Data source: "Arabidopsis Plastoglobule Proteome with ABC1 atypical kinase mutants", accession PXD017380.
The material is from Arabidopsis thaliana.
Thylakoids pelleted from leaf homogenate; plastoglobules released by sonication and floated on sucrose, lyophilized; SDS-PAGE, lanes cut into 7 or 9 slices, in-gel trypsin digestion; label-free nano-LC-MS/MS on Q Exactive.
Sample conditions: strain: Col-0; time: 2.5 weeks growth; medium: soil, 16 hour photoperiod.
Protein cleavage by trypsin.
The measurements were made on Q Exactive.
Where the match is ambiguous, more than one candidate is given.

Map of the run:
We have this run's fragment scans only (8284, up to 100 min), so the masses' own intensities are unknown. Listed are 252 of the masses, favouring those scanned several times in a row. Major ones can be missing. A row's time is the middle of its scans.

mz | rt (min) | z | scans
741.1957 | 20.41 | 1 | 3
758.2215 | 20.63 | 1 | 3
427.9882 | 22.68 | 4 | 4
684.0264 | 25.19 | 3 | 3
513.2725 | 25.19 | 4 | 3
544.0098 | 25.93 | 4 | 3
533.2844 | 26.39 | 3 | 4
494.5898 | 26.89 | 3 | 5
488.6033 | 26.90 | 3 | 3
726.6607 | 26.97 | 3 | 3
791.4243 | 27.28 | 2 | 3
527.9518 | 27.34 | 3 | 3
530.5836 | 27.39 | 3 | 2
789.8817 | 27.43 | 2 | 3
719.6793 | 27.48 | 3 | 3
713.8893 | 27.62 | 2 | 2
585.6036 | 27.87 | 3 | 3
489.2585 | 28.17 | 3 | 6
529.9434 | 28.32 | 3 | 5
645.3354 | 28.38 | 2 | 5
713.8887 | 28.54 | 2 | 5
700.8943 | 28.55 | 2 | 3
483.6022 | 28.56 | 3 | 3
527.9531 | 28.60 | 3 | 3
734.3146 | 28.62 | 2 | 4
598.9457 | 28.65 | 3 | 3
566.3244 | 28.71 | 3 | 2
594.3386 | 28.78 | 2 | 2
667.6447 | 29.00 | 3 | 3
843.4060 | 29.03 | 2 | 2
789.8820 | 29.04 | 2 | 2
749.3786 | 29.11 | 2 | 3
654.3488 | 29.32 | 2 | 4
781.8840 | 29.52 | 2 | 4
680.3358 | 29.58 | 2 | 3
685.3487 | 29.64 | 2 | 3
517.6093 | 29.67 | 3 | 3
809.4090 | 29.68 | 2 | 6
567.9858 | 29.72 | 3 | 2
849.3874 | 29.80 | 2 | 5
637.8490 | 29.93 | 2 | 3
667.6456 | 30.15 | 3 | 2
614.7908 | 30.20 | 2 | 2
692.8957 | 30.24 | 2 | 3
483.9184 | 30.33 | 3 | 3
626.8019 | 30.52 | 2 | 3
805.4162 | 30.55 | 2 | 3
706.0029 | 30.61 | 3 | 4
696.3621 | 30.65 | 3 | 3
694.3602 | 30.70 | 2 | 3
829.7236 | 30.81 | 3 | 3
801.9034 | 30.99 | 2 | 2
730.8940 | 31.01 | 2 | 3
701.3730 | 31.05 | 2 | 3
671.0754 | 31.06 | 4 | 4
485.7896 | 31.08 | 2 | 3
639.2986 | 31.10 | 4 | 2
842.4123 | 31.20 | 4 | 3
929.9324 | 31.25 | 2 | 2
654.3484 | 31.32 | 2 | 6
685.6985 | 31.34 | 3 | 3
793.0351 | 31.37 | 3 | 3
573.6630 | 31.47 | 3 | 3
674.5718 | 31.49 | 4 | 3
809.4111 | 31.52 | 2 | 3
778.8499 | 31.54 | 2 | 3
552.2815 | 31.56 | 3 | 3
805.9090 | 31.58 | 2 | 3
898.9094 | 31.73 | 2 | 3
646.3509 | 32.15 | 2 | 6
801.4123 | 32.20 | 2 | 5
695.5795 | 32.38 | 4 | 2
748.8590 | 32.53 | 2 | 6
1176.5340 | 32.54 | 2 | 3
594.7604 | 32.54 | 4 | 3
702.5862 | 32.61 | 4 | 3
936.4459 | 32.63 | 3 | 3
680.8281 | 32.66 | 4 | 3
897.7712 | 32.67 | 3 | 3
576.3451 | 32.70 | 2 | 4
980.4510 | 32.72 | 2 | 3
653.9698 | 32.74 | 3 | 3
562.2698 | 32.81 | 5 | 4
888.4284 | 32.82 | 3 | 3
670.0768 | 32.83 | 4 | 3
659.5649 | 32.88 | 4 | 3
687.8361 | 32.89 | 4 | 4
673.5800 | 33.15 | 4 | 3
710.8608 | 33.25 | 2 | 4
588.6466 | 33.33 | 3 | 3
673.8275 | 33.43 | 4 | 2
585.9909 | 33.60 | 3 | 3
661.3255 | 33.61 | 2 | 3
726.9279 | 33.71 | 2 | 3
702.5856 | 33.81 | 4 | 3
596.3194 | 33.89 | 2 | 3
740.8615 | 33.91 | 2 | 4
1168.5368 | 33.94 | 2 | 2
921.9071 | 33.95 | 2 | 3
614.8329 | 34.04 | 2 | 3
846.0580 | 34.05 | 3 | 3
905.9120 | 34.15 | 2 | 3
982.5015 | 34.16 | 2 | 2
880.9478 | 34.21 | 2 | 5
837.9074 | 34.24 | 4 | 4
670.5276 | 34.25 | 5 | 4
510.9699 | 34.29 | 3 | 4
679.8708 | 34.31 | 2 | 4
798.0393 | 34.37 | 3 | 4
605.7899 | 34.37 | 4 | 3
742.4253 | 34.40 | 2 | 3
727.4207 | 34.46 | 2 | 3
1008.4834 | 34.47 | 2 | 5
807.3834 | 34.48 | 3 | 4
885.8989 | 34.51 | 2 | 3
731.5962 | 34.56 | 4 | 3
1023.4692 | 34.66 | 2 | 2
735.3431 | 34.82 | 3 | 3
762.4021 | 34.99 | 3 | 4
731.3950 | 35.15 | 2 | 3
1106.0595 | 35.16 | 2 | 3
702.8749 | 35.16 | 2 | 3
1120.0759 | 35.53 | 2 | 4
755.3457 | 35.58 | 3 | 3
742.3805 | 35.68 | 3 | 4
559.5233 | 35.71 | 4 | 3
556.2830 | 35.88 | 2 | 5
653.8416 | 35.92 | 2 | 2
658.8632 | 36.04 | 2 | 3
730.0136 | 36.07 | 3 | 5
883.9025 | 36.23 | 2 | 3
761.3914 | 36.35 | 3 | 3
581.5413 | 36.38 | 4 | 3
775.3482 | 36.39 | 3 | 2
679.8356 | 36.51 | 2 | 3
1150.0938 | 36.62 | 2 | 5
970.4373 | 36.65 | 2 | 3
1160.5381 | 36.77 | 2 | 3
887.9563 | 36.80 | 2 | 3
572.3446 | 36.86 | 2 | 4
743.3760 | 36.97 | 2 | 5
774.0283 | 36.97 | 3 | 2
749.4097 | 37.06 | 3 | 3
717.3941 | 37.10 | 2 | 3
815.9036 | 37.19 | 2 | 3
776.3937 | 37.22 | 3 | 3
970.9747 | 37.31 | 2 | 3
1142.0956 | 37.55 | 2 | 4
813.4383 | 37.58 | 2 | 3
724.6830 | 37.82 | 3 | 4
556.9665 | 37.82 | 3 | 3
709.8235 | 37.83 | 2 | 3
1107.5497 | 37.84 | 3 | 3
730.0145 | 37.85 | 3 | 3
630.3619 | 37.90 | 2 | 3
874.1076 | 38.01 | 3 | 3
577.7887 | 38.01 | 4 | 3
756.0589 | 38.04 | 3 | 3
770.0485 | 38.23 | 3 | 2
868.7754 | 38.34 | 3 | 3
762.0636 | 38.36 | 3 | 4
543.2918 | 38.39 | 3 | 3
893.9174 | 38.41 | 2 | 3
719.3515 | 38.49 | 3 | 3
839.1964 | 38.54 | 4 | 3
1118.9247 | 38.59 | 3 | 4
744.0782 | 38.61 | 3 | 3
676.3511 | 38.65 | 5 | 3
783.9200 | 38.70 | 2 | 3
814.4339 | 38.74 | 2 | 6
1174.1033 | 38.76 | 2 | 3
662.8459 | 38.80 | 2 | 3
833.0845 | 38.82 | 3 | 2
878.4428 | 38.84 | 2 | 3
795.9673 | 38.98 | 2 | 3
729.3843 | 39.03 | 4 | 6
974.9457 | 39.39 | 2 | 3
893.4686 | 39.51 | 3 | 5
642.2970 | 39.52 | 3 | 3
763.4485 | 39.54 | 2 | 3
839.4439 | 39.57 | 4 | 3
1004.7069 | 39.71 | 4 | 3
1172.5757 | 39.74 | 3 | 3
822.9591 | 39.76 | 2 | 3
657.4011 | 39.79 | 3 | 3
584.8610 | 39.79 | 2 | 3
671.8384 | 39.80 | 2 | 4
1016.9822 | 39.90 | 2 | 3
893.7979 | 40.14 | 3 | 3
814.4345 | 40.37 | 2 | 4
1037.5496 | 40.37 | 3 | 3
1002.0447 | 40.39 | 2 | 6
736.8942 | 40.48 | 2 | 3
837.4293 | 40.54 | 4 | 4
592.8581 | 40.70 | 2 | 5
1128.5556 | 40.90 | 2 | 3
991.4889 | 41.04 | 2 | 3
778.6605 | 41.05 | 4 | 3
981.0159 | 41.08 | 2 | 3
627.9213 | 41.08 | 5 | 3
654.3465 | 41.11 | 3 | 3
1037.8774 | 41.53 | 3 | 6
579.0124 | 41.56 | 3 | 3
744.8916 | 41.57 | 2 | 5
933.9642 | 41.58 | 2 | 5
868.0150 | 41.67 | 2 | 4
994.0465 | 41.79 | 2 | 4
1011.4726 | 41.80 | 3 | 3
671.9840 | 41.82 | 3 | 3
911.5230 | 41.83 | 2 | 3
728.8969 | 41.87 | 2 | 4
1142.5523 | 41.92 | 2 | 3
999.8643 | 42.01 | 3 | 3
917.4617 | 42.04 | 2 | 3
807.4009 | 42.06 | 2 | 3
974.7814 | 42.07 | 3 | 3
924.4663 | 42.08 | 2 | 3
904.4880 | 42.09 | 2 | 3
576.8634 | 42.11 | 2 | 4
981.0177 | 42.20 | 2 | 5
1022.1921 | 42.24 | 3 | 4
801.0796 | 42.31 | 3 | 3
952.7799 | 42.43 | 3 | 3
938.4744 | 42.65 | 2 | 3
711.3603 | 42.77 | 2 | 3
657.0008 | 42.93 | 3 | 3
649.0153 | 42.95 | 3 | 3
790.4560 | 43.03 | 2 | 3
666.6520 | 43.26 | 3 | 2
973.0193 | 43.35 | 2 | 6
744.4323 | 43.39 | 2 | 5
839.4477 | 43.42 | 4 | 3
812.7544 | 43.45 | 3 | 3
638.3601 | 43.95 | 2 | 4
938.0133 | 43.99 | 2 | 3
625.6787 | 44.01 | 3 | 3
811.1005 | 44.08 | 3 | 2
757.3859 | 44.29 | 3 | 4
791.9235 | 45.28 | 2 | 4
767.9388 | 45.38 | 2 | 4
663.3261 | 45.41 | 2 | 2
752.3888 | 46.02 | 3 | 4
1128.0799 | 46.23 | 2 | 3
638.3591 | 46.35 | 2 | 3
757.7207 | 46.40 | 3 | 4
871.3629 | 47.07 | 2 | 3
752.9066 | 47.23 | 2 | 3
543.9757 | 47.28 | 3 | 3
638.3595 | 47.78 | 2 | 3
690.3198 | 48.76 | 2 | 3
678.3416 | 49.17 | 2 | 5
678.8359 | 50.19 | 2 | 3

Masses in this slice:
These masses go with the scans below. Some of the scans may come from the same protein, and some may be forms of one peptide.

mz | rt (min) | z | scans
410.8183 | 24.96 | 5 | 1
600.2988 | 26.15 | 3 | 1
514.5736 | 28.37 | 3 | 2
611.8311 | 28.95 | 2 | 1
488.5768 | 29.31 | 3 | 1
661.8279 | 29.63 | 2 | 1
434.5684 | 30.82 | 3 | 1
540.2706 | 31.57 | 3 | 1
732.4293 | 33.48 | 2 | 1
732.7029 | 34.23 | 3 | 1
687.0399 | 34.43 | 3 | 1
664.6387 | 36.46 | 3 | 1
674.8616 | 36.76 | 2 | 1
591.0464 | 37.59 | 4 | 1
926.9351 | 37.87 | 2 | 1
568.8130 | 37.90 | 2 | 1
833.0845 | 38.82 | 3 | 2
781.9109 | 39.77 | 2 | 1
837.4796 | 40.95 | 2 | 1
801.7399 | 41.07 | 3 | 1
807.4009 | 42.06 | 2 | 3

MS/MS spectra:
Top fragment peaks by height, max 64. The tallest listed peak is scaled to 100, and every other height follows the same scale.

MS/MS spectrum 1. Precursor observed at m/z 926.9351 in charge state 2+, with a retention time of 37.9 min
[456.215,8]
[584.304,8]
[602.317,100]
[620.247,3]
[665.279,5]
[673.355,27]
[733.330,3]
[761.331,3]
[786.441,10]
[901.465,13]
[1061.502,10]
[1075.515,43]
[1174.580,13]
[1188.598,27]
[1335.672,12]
Ions assigned: int. PGSDV = 456.215, y6-H2O = 584.304, y6 = 602.317, b6 = 665.279, y7 = 673.355, b7-NH3 = 761.331, y8 = 786.441, y9 = 901.465, y10 = 1075.515, y11 = 1188.598, y12 = 1335.672
Proposed sequence: GVC[Carbamidomethyl]SNFLC[Propionamide]DLAPGSDVK
Confidence in the match: 40%
Also possible: none close

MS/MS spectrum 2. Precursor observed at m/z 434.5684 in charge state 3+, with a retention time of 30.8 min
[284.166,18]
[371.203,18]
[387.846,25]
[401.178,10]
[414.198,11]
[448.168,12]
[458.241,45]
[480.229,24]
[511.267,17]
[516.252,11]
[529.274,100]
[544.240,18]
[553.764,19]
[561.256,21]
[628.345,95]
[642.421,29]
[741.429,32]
Ions assigned: y3 = 371.203, b4 = 414.198, y4 = 458.241, y5-H2O = 511.267, y5 = 529.274, b5-NH3 = 544.240, b5 = 561.256, y6 = 628.345, y7 = 741.429
Proposed sequence: LNADFLVASSHK
Confidence in the match: 99%
Also possible: none close

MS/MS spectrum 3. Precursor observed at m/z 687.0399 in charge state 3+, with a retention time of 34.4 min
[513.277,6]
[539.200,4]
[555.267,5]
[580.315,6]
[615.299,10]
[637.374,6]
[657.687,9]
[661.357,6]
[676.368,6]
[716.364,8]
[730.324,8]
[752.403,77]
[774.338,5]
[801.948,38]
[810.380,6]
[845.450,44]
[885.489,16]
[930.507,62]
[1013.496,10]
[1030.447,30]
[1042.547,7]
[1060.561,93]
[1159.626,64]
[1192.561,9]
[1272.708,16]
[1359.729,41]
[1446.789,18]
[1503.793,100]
Ions assigned: y10 2+ = 580.315, y14 2+ = 752.403, y15 2+ = 801.948, y16 2+ = 845.450, y18 2+ = 930.507, y9-H2O = 1042.547, y9 = 1060.561, y10 = 1159.626, y11 = 1272.708, y12 = 1359.729, y13 = 1446.789, y14 = 1503.793
Proposed sequence: AQGLSVGSSLVEEDKLDLAK
Confidence in the match: 90%
Also possible: none close

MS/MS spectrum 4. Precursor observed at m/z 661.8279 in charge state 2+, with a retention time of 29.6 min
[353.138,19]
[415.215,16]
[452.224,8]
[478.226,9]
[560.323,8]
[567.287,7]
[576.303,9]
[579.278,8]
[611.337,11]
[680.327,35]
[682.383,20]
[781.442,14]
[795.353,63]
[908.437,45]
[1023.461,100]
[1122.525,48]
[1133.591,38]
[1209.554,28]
Ions assigned: b4 = 415.215, y4 = 478.226, y5 = 579.278, y6 = 680.327, y7 = 795.353, y8 = 908.437, y9 = 1023.461, y10 = 1122.525, y11 = 1209.554
Proposed sequence: LSVDIDTTSSER
Confidence in the match: 99%
Also possible: none close

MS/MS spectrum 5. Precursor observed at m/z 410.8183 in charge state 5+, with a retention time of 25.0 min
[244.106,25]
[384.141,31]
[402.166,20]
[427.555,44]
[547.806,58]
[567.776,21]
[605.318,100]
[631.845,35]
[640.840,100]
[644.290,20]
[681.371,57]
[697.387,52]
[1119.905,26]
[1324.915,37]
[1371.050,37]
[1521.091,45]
Ions assigned: b4 = 402.166, y12 3+ = 427.555, y10 2+ = 547.806, y11 2+ = 605.318, y12-H2O 2+ = 631.845, y12 2+ = 640.840, y6 = 681.371, y13 2+ = 697.387
Proposed sequence: EGQSVGVIADGIDKN[Deamidated]GKPHK
Confidence in the match: 80%
Also possible: none close

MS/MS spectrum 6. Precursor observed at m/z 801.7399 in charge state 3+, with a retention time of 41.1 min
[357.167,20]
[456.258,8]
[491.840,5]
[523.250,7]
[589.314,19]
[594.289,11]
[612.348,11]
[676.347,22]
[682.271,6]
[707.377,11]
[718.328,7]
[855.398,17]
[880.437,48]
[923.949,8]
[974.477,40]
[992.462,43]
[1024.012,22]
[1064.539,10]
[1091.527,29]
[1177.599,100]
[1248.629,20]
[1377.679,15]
Ions assigned: y6 = 855.398, y14 2+ = 880.437, y15 2+ = 923.949, y16 2+ = 974.477, y7 = 992.462, y17 2+ = 1024.012, y8 = 1091.527
Proposed sequence: NELVTSPSLEEIVHYDLW[Dioxidation]AR
Confidence in the match: 35%
Also possible: none close

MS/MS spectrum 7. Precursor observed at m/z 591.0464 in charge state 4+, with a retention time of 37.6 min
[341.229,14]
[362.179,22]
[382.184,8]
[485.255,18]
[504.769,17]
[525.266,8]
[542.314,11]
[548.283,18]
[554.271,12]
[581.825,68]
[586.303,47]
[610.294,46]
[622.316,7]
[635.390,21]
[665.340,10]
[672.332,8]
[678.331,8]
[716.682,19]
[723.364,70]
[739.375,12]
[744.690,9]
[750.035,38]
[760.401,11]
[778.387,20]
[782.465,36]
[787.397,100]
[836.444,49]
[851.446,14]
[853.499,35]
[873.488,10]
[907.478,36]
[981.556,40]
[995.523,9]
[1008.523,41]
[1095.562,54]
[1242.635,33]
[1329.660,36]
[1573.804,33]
Ions assigned: y5 2+ = 362.179, y3 = 485.255, y8 2+ = 504.769, y13 3+ = 525.266, y9 2+ = 548.283, y4 = 586.303, y11 2+ = 665.340, y17 3+ = 678.331, y5 = 723.364, y19 3+ = 750.035, y13-H2O 2+ = 778.387, y13 2+ = 787.397, y6 = 836.444, y14 2+ = 851.446, y7 = 907.478, y8 = 1008.523, y9 = 1095.562, y10 = 1242.635, y11 = 1329.660, y13 = 1573.804
Proposed sequence: ITNTDDKPFSFSTALHTYFR
Confidence in the match: 99%
Also possible: none close

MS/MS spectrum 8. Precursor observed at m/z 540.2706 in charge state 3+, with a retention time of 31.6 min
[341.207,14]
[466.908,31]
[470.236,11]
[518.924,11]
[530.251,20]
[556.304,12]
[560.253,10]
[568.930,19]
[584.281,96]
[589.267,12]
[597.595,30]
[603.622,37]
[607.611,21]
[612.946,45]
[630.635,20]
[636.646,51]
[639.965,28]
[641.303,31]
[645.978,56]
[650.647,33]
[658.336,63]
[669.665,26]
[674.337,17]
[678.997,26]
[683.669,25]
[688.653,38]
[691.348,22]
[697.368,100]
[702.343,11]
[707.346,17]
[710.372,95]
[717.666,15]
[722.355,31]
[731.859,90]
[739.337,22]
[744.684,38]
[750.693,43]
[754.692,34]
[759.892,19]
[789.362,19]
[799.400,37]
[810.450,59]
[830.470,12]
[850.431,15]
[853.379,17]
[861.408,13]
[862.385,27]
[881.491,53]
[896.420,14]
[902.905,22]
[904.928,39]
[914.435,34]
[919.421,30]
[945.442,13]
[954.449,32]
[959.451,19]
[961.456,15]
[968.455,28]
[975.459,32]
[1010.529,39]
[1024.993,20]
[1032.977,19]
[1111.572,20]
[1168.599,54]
Ions assigned: y4 = 470.236, y5 = 584.281, y12 2+ = 658.336, y6 = 697.368, y13 2+ = 731.859, y7 = 810.450, y8 = 881.491, y9 = 1010.529, y10 = 1111.572, y11 = 1168.599
Proposed sequence: GVM[Oxidation]FGTEALLNEHGK
Confidence in the match: 99%
Also possible: none close

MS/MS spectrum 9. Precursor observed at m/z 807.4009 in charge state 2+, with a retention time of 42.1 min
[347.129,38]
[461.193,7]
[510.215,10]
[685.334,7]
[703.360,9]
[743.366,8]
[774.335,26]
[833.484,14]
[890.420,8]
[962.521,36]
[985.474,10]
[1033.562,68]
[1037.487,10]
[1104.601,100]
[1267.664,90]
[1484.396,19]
Ions assigned: y6 = 833.484, y7 = 962.521, y8 = 1033.562, y9 = 1104.601, y10 = 1267.664
Proposed sequence: M[Oxidation]AQYAAELW[Dioxidation]ELLK
Confidence in the match: 35%
Also possible: none close

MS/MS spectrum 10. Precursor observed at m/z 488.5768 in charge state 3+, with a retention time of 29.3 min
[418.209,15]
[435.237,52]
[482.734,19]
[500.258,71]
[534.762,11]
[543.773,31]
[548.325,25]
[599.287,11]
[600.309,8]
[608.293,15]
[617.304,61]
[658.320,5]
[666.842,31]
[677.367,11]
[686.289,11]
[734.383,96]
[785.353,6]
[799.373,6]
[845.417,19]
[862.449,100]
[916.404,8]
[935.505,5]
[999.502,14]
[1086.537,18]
Ions assigned: y3-NH3 = 418.209, y3 = 435.237, y8 2+ = 500.258, y9-H2O 2+ = 534.762, y9 2+ = 543.773, y4 = 548.325, y10-H2O 2+ = 608.293, y10 2+ = 617.304, y11-NH3 2+ = 658.320, y11 2+ = 666.842, y5 = 677.367, y6 = 734.383, y7-NH3 = 845.417, y7 = 862.449, b8 = 916.404, y8 = 999.502, y9 = 1086.537
Proposed sequence: MVFSHQGEIPYR
Confidence in the match: 99%
Also possible: none close

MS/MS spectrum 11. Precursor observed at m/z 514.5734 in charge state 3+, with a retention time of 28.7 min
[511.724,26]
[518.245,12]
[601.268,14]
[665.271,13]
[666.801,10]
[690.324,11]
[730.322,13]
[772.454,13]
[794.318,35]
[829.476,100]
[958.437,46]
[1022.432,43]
Ions assigned: y8 2+ = 511.724, y4 = 518.245, y5 = 665.271, y6-CH4SO = 730.322, y6 = 794.318, y8-CH4SO = 958.437, y8 = 1022.432
Proposed sequence: YGSVIDIEM[Oxidation]SM[Oxidation]HK
Confidence in the match: 90%
Also possible: none close

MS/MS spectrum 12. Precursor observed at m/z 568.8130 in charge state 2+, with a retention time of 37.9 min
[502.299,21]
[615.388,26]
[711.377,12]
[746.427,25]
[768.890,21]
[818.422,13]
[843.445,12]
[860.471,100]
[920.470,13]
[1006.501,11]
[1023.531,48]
Ions assigned: y4 = 502.299, y5 = 615.388, y6 = 746.427, y7-NH3 = 843.445, y7 = 860.471, y8-NH3 = 1006.501, y8 = 1023.531
Proposed sequence: IYNMIDVLR
Confidence in the match: 99%
Also possible: none close

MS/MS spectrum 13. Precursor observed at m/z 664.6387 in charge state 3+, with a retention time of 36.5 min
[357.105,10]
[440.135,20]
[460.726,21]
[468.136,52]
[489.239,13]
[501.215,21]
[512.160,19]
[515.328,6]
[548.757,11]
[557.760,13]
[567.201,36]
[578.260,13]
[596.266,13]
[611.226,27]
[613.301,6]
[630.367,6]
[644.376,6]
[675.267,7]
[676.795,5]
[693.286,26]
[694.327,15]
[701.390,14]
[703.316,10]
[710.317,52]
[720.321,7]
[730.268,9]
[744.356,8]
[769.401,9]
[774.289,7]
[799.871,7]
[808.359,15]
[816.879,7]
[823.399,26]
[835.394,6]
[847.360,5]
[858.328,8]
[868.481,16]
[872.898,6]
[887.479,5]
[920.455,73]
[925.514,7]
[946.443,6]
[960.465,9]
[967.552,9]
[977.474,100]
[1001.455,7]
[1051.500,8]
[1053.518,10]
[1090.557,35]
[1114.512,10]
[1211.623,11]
Ions assigned: y7 2+ = 460.726, y8 2+ = 489.239, b5 = 512.160, y4-H2O = 578.260, y4 = 596.266, b6 = 611.226, y5-NH3 = 693.286, y5 = 710.317, b7 = 774.289, y6 = 823.399, y14-H2O 2+ = 872.898, y7 = 920.455, y8 = 977.474, y9 = 1090.557
Proposed sequence: TGAEEVYQLGPLNEYER and an aluminium ion in place of three protons (+23.958 Da), position not fixed by the fragments
Confidence in the match: 90%
Also possible: none close

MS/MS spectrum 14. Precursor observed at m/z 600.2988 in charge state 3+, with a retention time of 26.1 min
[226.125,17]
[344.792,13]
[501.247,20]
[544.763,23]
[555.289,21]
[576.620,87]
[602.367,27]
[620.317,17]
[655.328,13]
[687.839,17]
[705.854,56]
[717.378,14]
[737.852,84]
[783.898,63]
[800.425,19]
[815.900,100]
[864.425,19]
Ions assigned: y9 2+ = 501.247, y10 2+ = 544.763, y17 3+ = 576.620, y6 = 602.367, y14-CH4SO 2+ = 705.854, y14 2+ = 737.852, y16-CH4SO 2+ = 783.898, y8-CH4SO = 800.425, y16 2+ = 815.900, y8 = 864.425
Proposed sequence: APGVTADVSHM[Oxidation]DTGAVVR
Confidence in the match: 85%
Also possible: APGVTADVSH[Oxidation]MDTGAVVR (5%)
These differ only in where the modification sits.

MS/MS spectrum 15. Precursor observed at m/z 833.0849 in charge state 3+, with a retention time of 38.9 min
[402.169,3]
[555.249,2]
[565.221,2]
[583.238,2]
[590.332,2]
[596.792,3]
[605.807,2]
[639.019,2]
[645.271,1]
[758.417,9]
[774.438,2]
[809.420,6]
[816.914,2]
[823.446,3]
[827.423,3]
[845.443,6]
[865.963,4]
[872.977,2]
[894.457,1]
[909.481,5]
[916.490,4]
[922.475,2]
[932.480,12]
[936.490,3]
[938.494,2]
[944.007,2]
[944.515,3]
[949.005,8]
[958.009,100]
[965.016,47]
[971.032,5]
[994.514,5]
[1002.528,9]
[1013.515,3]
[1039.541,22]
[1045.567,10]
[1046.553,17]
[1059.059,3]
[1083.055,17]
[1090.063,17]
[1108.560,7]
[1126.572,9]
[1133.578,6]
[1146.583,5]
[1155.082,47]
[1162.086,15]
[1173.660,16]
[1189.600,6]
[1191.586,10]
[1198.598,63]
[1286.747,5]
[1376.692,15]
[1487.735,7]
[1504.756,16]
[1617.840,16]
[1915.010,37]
Ions assigned: no assignments
Proposed sequence: unassigned
Several fragments fit a peptide of similar m/z: IITHPNFNGNTLDNDIM[Oxidation]LIKLSSPATLNSR (4+), giving y7 = 758.417, b7 = 823.446, y8 = 845.443, y9 = 932.480, b9 = 994.514, y10 = 1045.567, b10 = 1108.560, y11 = 1173.660, y12 = 1286.747

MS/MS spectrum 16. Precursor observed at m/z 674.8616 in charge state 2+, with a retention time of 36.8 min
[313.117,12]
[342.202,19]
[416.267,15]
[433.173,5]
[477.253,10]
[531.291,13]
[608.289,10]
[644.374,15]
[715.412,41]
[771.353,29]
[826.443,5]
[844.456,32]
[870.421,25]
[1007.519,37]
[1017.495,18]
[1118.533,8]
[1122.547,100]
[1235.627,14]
Ions assigned: b3 = 342.202, y3 = 416.267, y4 = 531.291, y5 = 644.374, y6 = 715.412, y7-H2O = 826.443, y7 = 844.456, y8 = 1007.519, y9 = 1122.547, y10 = 1235.627
Proposed sequence: LLDYEALDLQR
Confidence in the match: 99%
Also possible: none close
Likely interfering peptide: DNTFVYMC[Carbamidomethyl]GLK (2+), giving y4 = 477.253, y5 = 608.289, y6 = 771.353, y7 = 870.421, y8 = 1017.495

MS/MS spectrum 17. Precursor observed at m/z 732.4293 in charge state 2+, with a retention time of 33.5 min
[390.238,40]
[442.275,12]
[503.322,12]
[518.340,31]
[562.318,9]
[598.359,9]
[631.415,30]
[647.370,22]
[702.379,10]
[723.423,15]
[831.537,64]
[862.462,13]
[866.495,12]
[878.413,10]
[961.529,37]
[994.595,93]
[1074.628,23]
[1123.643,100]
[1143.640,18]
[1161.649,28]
Ions assigned: no assignments
Proposed sequence: unassigned

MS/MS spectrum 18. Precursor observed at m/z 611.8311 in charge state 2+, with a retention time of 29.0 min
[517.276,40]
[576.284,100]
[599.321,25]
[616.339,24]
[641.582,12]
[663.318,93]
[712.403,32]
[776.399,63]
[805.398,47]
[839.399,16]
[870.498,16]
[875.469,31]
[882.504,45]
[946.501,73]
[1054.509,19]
Ions assigned: y5 = 576.284, y6-CH4SO = 599.321, y6 = 663.318, y7-CH4SO = 712.403, y7 = 776.399, y8 = 875.469, y9-CH4SO = 882.504, y9 = 946.501
Proposed sequence: IYAVISPQM[Oxidation]GK
Confidence in the match: 99%
Also possible: none close

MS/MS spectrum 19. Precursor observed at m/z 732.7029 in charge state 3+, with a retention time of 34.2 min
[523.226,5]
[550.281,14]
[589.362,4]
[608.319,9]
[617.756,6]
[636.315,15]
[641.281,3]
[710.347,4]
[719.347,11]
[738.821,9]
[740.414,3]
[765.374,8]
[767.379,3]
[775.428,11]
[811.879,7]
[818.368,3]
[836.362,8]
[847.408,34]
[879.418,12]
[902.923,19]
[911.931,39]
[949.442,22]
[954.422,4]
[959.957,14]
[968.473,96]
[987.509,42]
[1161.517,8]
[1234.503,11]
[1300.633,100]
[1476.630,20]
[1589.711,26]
Ions assigned: y5 = 589.362, int. PDADEI = 641.281, y13-H2O 2+ = 710.347, y13 2+ = 719.347, y14-H2O 2+ = 767.379, y7 = 775.428, y15 2+ = 811.879, y16 2+ = 847.408, y17-H2O 2+ = 902.923, y17 2+ = 911.931, y18-NH3 2+ = 959.957, y18 2+ = 968.473, y9 = 987.509, y12 = 1300.633, b15-H2O = 1589.711
Proposed sequence: FIIEAANHPTDPDADEILSK
Confidence in the match: 90%
Also possible: none close

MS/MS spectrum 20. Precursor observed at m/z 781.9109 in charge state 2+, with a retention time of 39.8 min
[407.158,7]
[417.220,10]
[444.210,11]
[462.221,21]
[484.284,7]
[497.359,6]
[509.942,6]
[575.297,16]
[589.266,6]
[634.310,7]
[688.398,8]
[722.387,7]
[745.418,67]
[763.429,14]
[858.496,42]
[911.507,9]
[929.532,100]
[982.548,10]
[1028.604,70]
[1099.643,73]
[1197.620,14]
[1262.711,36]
Ions assigned: int. DQY = 407.158, y4-H2O = 444.210, y4 = 462.221, y5 = 575.297, y6 = 688.398, y7 = 745.418, y8 = 858.496, y9-H2O = 911.507, y9 = 929.532, y10 = 1028.604, y11 = 1099.643, y12 = 1262.711
Proposed sequence: GDQYAVALGLLEEGK
Confidence in the match: 99%
Also possible: none close

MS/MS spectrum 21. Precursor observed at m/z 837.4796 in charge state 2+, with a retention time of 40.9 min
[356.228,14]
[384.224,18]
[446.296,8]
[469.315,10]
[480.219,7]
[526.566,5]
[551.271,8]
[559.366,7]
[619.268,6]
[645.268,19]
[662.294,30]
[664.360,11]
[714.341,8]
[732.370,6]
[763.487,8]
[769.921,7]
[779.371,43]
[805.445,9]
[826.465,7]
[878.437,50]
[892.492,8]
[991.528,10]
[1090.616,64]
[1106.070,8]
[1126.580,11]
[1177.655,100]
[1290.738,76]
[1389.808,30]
Ions assigned: a5 = 356.228, b5 = 384.224, y4 = 446.296, y10 = 1090.616, y11 = 1177.655, y12 = 1290.738, y13 = 1389.808
Proposed sequence: GVGAVISPTEGFLSIVK
Confidence in the match: 90%
Also possible: none close

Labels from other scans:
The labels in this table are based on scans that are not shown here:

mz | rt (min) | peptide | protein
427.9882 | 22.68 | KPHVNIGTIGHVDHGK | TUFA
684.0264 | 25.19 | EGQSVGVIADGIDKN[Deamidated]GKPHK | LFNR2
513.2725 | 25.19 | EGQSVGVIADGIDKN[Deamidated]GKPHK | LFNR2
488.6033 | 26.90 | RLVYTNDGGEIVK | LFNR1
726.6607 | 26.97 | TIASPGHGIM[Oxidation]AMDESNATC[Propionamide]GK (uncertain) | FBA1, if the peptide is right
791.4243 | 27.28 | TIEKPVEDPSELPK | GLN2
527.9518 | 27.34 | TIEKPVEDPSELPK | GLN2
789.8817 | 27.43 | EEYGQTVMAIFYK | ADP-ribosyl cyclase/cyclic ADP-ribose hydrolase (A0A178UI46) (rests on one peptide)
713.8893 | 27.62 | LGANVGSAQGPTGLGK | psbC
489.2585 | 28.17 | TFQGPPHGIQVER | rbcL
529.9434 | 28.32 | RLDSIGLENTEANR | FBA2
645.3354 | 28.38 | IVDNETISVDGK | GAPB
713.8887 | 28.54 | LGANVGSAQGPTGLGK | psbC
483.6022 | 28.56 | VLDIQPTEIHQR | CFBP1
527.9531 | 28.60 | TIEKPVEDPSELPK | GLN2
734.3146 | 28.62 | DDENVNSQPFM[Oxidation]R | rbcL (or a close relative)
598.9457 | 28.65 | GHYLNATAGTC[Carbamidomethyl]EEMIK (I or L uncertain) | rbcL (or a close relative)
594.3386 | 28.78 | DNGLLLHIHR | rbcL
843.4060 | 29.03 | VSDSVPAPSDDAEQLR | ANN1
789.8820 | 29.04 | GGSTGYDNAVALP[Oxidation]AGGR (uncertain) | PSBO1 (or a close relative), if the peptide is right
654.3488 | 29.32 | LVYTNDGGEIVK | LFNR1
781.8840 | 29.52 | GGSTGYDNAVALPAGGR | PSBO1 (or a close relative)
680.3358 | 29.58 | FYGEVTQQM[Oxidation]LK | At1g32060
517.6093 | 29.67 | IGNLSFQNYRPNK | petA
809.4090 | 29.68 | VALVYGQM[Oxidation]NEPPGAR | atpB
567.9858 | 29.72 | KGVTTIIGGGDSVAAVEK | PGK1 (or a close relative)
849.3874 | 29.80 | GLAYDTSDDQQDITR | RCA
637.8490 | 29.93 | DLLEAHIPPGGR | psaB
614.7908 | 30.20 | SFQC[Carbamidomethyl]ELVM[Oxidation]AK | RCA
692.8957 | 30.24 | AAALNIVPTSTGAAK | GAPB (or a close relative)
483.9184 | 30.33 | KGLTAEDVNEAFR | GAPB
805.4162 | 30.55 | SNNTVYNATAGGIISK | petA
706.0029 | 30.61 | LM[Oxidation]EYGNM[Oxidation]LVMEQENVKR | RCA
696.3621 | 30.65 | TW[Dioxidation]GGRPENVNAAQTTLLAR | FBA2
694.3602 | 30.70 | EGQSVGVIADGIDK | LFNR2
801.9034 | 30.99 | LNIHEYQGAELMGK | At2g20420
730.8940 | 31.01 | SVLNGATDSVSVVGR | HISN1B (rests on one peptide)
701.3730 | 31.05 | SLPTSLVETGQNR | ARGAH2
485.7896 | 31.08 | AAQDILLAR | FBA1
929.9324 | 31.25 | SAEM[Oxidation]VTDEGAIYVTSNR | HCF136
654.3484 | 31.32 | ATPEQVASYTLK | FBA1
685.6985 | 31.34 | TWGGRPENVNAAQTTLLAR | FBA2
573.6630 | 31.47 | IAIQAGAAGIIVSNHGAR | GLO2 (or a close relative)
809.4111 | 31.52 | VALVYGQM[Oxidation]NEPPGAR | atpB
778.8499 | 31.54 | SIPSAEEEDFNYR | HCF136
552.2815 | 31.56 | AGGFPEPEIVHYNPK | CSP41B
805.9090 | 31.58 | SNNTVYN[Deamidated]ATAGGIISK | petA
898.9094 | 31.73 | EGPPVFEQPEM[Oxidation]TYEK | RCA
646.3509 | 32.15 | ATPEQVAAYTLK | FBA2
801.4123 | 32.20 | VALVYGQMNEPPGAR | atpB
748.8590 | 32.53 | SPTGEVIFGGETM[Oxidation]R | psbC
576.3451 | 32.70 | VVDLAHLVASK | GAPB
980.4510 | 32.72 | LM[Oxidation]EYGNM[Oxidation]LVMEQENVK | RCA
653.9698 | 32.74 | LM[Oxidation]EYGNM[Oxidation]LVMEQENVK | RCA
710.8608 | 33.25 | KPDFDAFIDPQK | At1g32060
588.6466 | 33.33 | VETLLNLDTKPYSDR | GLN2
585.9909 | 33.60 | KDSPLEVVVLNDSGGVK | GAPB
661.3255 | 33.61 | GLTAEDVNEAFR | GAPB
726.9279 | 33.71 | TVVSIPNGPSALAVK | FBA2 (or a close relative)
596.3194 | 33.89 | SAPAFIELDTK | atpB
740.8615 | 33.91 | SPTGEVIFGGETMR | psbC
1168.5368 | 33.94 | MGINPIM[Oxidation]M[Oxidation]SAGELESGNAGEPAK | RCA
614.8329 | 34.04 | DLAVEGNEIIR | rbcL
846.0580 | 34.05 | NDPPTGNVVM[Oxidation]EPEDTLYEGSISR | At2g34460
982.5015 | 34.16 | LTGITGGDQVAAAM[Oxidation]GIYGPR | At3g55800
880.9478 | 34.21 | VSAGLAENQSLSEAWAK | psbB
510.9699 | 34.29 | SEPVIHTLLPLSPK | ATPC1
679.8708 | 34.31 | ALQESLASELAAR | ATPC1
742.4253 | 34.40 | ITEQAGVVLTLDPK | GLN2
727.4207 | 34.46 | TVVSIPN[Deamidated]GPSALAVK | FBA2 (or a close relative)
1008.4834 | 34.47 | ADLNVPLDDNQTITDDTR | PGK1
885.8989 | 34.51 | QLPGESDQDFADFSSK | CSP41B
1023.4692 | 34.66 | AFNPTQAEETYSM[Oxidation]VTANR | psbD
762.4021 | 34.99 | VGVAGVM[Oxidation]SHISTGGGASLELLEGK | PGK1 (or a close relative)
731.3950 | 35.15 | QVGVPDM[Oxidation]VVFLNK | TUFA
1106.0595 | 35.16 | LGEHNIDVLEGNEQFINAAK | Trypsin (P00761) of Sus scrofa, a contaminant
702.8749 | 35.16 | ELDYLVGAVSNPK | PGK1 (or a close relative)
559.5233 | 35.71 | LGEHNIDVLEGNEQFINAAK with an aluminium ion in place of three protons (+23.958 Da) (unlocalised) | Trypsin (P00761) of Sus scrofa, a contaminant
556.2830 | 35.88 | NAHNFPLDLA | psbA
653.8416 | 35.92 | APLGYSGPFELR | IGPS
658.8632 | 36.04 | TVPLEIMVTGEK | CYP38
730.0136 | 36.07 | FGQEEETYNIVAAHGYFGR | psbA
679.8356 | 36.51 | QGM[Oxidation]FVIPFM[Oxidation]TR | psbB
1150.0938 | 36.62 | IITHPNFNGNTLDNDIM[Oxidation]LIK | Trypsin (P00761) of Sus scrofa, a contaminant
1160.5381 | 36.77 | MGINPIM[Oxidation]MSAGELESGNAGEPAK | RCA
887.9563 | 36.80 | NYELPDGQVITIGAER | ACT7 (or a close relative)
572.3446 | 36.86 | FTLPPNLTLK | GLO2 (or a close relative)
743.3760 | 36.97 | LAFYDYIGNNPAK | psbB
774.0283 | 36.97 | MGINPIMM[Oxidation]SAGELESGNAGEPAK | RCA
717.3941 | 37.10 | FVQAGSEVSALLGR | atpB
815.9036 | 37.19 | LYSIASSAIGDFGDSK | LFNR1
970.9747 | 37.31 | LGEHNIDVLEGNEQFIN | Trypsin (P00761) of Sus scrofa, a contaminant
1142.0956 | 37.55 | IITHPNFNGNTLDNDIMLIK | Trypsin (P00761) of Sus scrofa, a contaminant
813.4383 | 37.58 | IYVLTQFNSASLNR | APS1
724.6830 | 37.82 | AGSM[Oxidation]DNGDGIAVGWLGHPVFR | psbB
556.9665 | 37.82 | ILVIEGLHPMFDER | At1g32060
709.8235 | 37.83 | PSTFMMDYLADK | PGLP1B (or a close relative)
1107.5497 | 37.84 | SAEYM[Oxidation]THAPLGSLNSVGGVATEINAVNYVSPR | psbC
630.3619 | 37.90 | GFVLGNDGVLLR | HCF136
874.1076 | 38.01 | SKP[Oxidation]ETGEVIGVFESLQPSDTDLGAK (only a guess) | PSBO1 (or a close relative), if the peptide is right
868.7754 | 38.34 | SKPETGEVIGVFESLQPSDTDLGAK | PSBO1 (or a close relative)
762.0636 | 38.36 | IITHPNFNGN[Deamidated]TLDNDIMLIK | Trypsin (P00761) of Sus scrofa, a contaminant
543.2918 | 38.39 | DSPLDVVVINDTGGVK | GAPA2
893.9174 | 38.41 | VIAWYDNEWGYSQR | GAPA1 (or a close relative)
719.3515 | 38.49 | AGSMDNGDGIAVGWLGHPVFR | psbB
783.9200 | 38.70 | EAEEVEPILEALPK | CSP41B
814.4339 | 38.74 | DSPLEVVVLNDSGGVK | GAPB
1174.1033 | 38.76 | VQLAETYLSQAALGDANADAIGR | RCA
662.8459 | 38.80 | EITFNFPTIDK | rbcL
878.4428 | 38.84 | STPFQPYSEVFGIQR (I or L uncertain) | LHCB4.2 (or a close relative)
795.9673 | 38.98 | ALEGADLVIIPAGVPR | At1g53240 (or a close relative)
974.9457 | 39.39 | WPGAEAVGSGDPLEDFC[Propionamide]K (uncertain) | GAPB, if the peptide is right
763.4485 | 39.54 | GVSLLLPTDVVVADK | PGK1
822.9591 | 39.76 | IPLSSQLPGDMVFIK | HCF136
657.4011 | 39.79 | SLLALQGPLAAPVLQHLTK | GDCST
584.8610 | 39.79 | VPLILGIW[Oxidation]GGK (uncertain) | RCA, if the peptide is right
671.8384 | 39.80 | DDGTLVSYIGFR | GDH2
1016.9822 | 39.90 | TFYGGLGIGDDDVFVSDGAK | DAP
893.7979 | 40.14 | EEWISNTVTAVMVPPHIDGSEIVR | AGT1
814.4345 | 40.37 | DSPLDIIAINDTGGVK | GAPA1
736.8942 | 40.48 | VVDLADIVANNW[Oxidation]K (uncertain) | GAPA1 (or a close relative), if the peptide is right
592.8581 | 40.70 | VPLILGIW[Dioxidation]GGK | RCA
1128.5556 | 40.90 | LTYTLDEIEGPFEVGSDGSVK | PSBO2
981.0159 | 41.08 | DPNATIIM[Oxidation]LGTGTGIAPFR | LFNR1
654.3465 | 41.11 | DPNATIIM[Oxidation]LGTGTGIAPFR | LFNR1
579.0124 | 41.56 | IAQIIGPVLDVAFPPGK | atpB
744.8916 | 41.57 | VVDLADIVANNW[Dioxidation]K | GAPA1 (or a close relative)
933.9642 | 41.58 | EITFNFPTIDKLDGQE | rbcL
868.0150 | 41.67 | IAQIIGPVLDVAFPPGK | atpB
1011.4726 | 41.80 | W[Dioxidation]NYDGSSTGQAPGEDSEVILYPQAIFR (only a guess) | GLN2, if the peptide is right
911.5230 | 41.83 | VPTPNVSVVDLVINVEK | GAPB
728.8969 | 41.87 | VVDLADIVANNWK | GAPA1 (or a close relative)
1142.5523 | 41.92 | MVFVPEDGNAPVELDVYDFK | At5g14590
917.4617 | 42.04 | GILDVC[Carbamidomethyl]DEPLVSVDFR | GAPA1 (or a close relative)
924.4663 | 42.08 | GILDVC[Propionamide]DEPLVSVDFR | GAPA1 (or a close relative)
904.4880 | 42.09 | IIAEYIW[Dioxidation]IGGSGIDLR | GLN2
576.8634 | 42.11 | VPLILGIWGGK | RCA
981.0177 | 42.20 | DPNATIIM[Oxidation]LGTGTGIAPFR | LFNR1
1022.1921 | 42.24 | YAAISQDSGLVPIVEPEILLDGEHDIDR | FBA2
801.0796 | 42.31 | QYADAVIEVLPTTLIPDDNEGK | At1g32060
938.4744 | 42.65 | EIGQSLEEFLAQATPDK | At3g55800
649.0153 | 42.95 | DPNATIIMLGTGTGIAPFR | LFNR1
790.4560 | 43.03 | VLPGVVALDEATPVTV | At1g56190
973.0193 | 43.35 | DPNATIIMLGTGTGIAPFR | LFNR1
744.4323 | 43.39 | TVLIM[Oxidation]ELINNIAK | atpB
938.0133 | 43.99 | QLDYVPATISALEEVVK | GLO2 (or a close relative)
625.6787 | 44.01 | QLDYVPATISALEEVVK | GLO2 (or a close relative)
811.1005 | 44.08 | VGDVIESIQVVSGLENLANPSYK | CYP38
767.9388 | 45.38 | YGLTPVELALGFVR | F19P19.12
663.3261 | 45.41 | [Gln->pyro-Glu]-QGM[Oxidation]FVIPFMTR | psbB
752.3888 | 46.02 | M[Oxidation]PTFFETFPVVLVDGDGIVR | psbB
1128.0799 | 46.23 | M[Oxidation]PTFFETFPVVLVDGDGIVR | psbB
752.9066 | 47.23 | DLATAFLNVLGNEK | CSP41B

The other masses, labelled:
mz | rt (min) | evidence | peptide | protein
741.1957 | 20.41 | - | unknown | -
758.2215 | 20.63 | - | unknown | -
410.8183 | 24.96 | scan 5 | EGQSVGVIADGIDKN[Deamidated]GKPHK (uncertain) | LFNR2, if the peptide is right
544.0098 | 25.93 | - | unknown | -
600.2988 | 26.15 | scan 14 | APGVTADVSHM[Oxidation]DTGAVVR (site uncertain) | PMDH2
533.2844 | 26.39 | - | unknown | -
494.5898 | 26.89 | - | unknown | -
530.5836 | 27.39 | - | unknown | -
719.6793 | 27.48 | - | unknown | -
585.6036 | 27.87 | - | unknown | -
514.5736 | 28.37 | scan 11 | YGSVIDIEM[Oxidation]SM[Oxidation]HK | hypothetical protein (A0A654FMW9)
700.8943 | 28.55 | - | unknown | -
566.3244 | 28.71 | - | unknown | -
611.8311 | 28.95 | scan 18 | IYAVISPQM[Oxidation]GK | DAPB1 (or a close relative)
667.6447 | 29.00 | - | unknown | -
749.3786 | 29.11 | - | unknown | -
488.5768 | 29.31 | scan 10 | MVFSHQGEIPYR | LFNR2
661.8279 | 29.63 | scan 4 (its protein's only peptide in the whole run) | LSVDIDTTSSER | At5g45170 (Q6NMA9) (rests on one peptide)
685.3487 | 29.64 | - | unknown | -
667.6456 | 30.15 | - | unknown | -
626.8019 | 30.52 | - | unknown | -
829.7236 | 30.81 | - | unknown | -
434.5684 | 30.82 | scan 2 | LNADFLVASSHK | NFS2
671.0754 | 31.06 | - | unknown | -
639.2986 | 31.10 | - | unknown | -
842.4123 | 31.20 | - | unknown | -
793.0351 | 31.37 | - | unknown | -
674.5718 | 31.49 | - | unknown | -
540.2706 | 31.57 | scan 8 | GVM[Oxidation]FGTEALLNEHGK | GDH1
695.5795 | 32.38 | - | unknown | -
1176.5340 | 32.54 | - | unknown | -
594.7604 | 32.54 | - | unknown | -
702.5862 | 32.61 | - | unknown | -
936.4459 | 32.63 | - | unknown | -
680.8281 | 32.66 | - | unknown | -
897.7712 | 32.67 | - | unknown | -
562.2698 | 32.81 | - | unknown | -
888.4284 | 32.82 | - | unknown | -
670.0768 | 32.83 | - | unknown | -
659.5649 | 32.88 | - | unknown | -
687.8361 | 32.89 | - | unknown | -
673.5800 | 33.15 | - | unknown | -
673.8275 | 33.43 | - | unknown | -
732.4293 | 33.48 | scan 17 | unknown | -
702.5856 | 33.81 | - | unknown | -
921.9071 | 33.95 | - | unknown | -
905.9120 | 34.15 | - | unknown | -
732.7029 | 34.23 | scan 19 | FIIEAANHPTDPDADEILSK | GDH1
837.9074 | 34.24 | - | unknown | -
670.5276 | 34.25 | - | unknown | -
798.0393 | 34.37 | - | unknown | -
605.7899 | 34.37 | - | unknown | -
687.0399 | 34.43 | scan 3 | AQGLSVGSSLVEEDKLDLAK | PGK3
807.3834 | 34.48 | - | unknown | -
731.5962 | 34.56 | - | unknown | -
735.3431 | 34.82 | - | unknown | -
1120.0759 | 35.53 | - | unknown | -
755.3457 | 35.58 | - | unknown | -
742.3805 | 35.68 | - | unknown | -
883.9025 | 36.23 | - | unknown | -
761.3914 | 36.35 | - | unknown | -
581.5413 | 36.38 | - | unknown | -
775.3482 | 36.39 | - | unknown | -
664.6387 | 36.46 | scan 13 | TGAEEVYQLGPLNEYER with an aluminium ion in place of three protons (+23.958 Da) (unlocalised) | PMDH2
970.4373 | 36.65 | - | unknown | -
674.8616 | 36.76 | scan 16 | LLDYEALDLQR | FAD/NAD(P)-binding oxidoreductase family protein (Q9SF45)
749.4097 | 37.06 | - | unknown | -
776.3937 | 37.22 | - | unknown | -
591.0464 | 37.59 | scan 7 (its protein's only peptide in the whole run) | ITNTDDKPFSFSTALHTYFR | glucose-6-phosphate 1-epimerase (Q9FJY6) (rests on one peptide)
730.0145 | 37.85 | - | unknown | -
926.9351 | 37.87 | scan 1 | GVC[Carbamidomethyl]SNFLC[Propionamide]DLAPGSDVK (only a guess) | LFNR2, if the peptide is right
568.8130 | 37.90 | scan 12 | IYNMIDVLR | DAPB1 (or a close relative)
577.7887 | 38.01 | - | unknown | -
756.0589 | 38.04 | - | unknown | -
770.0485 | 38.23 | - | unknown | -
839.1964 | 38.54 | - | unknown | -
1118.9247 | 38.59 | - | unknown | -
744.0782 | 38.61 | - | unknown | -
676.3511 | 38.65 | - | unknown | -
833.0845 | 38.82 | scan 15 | unknown | -
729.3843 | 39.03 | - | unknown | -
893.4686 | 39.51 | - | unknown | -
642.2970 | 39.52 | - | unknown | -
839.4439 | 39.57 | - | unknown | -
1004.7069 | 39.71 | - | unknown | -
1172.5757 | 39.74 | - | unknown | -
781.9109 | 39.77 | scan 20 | GDQYAVALGLLEEGK | SAL1
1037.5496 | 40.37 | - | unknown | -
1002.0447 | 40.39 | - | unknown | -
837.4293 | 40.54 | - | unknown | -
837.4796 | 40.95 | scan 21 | GVGAVISPTEGFLSIVK | NAD(P)-binding domain-containing protein (A0A5S9WTS3)
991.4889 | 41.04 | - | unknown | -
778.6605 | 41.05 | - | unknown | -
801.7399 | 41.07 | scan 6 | NELVTSPSLEEIVHYDLW[Dioxidation]AR (only a guess) | DXR, if the peptide is right
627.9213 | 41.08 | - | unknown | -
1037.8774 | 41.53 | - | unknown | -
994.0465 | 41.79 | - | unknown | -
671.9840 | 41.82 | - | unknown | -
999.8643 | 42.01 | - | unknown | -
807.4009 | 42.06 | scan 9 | M[Oxidation]AQYAAELW[Dioxidation]ELLK (only a guess) | LFNR2, if the peptide is right
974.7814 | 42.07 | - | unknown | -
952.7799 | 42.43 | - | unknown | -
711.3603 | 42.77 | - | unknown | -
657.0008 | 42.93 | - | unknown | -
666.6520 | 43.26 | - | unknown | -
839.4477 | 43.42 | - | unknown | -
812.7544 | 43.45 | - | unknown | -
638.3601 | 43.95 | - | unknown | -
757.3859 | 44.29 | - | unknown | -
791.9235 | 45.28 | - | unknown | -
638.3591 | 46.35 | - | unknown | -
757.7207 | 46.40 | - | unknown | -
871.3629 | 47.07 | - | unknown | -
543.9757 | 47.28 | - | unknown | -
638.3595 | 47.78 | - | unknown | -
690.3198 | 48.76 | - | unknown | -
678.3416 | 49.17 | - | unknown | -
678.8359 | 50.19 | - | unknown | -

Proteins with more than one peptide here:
- Scans 8 and 19: 2 peptides of Glutamate dehydrogenase 1 (GDH1, Q43314). These scans cover residues 188-202 and 306-325 of its 411 residues.
- Scans 12 and 18: 2 peptides of 4-hydroxy-tetrahydrodipicolinate reductase 1, chloroplastic (DAPB1, O80574). These scans cover residues 189-199 and 334-342 of its 347 residues. Each could also come from a close relative.
- Scans 13 and 14: 2 peptides of Malate dehydrogenase 2, peroxisomal (PMDH2, Q9ZP05). These scans cover residues 79-96 and 315-331 of its 354 residues.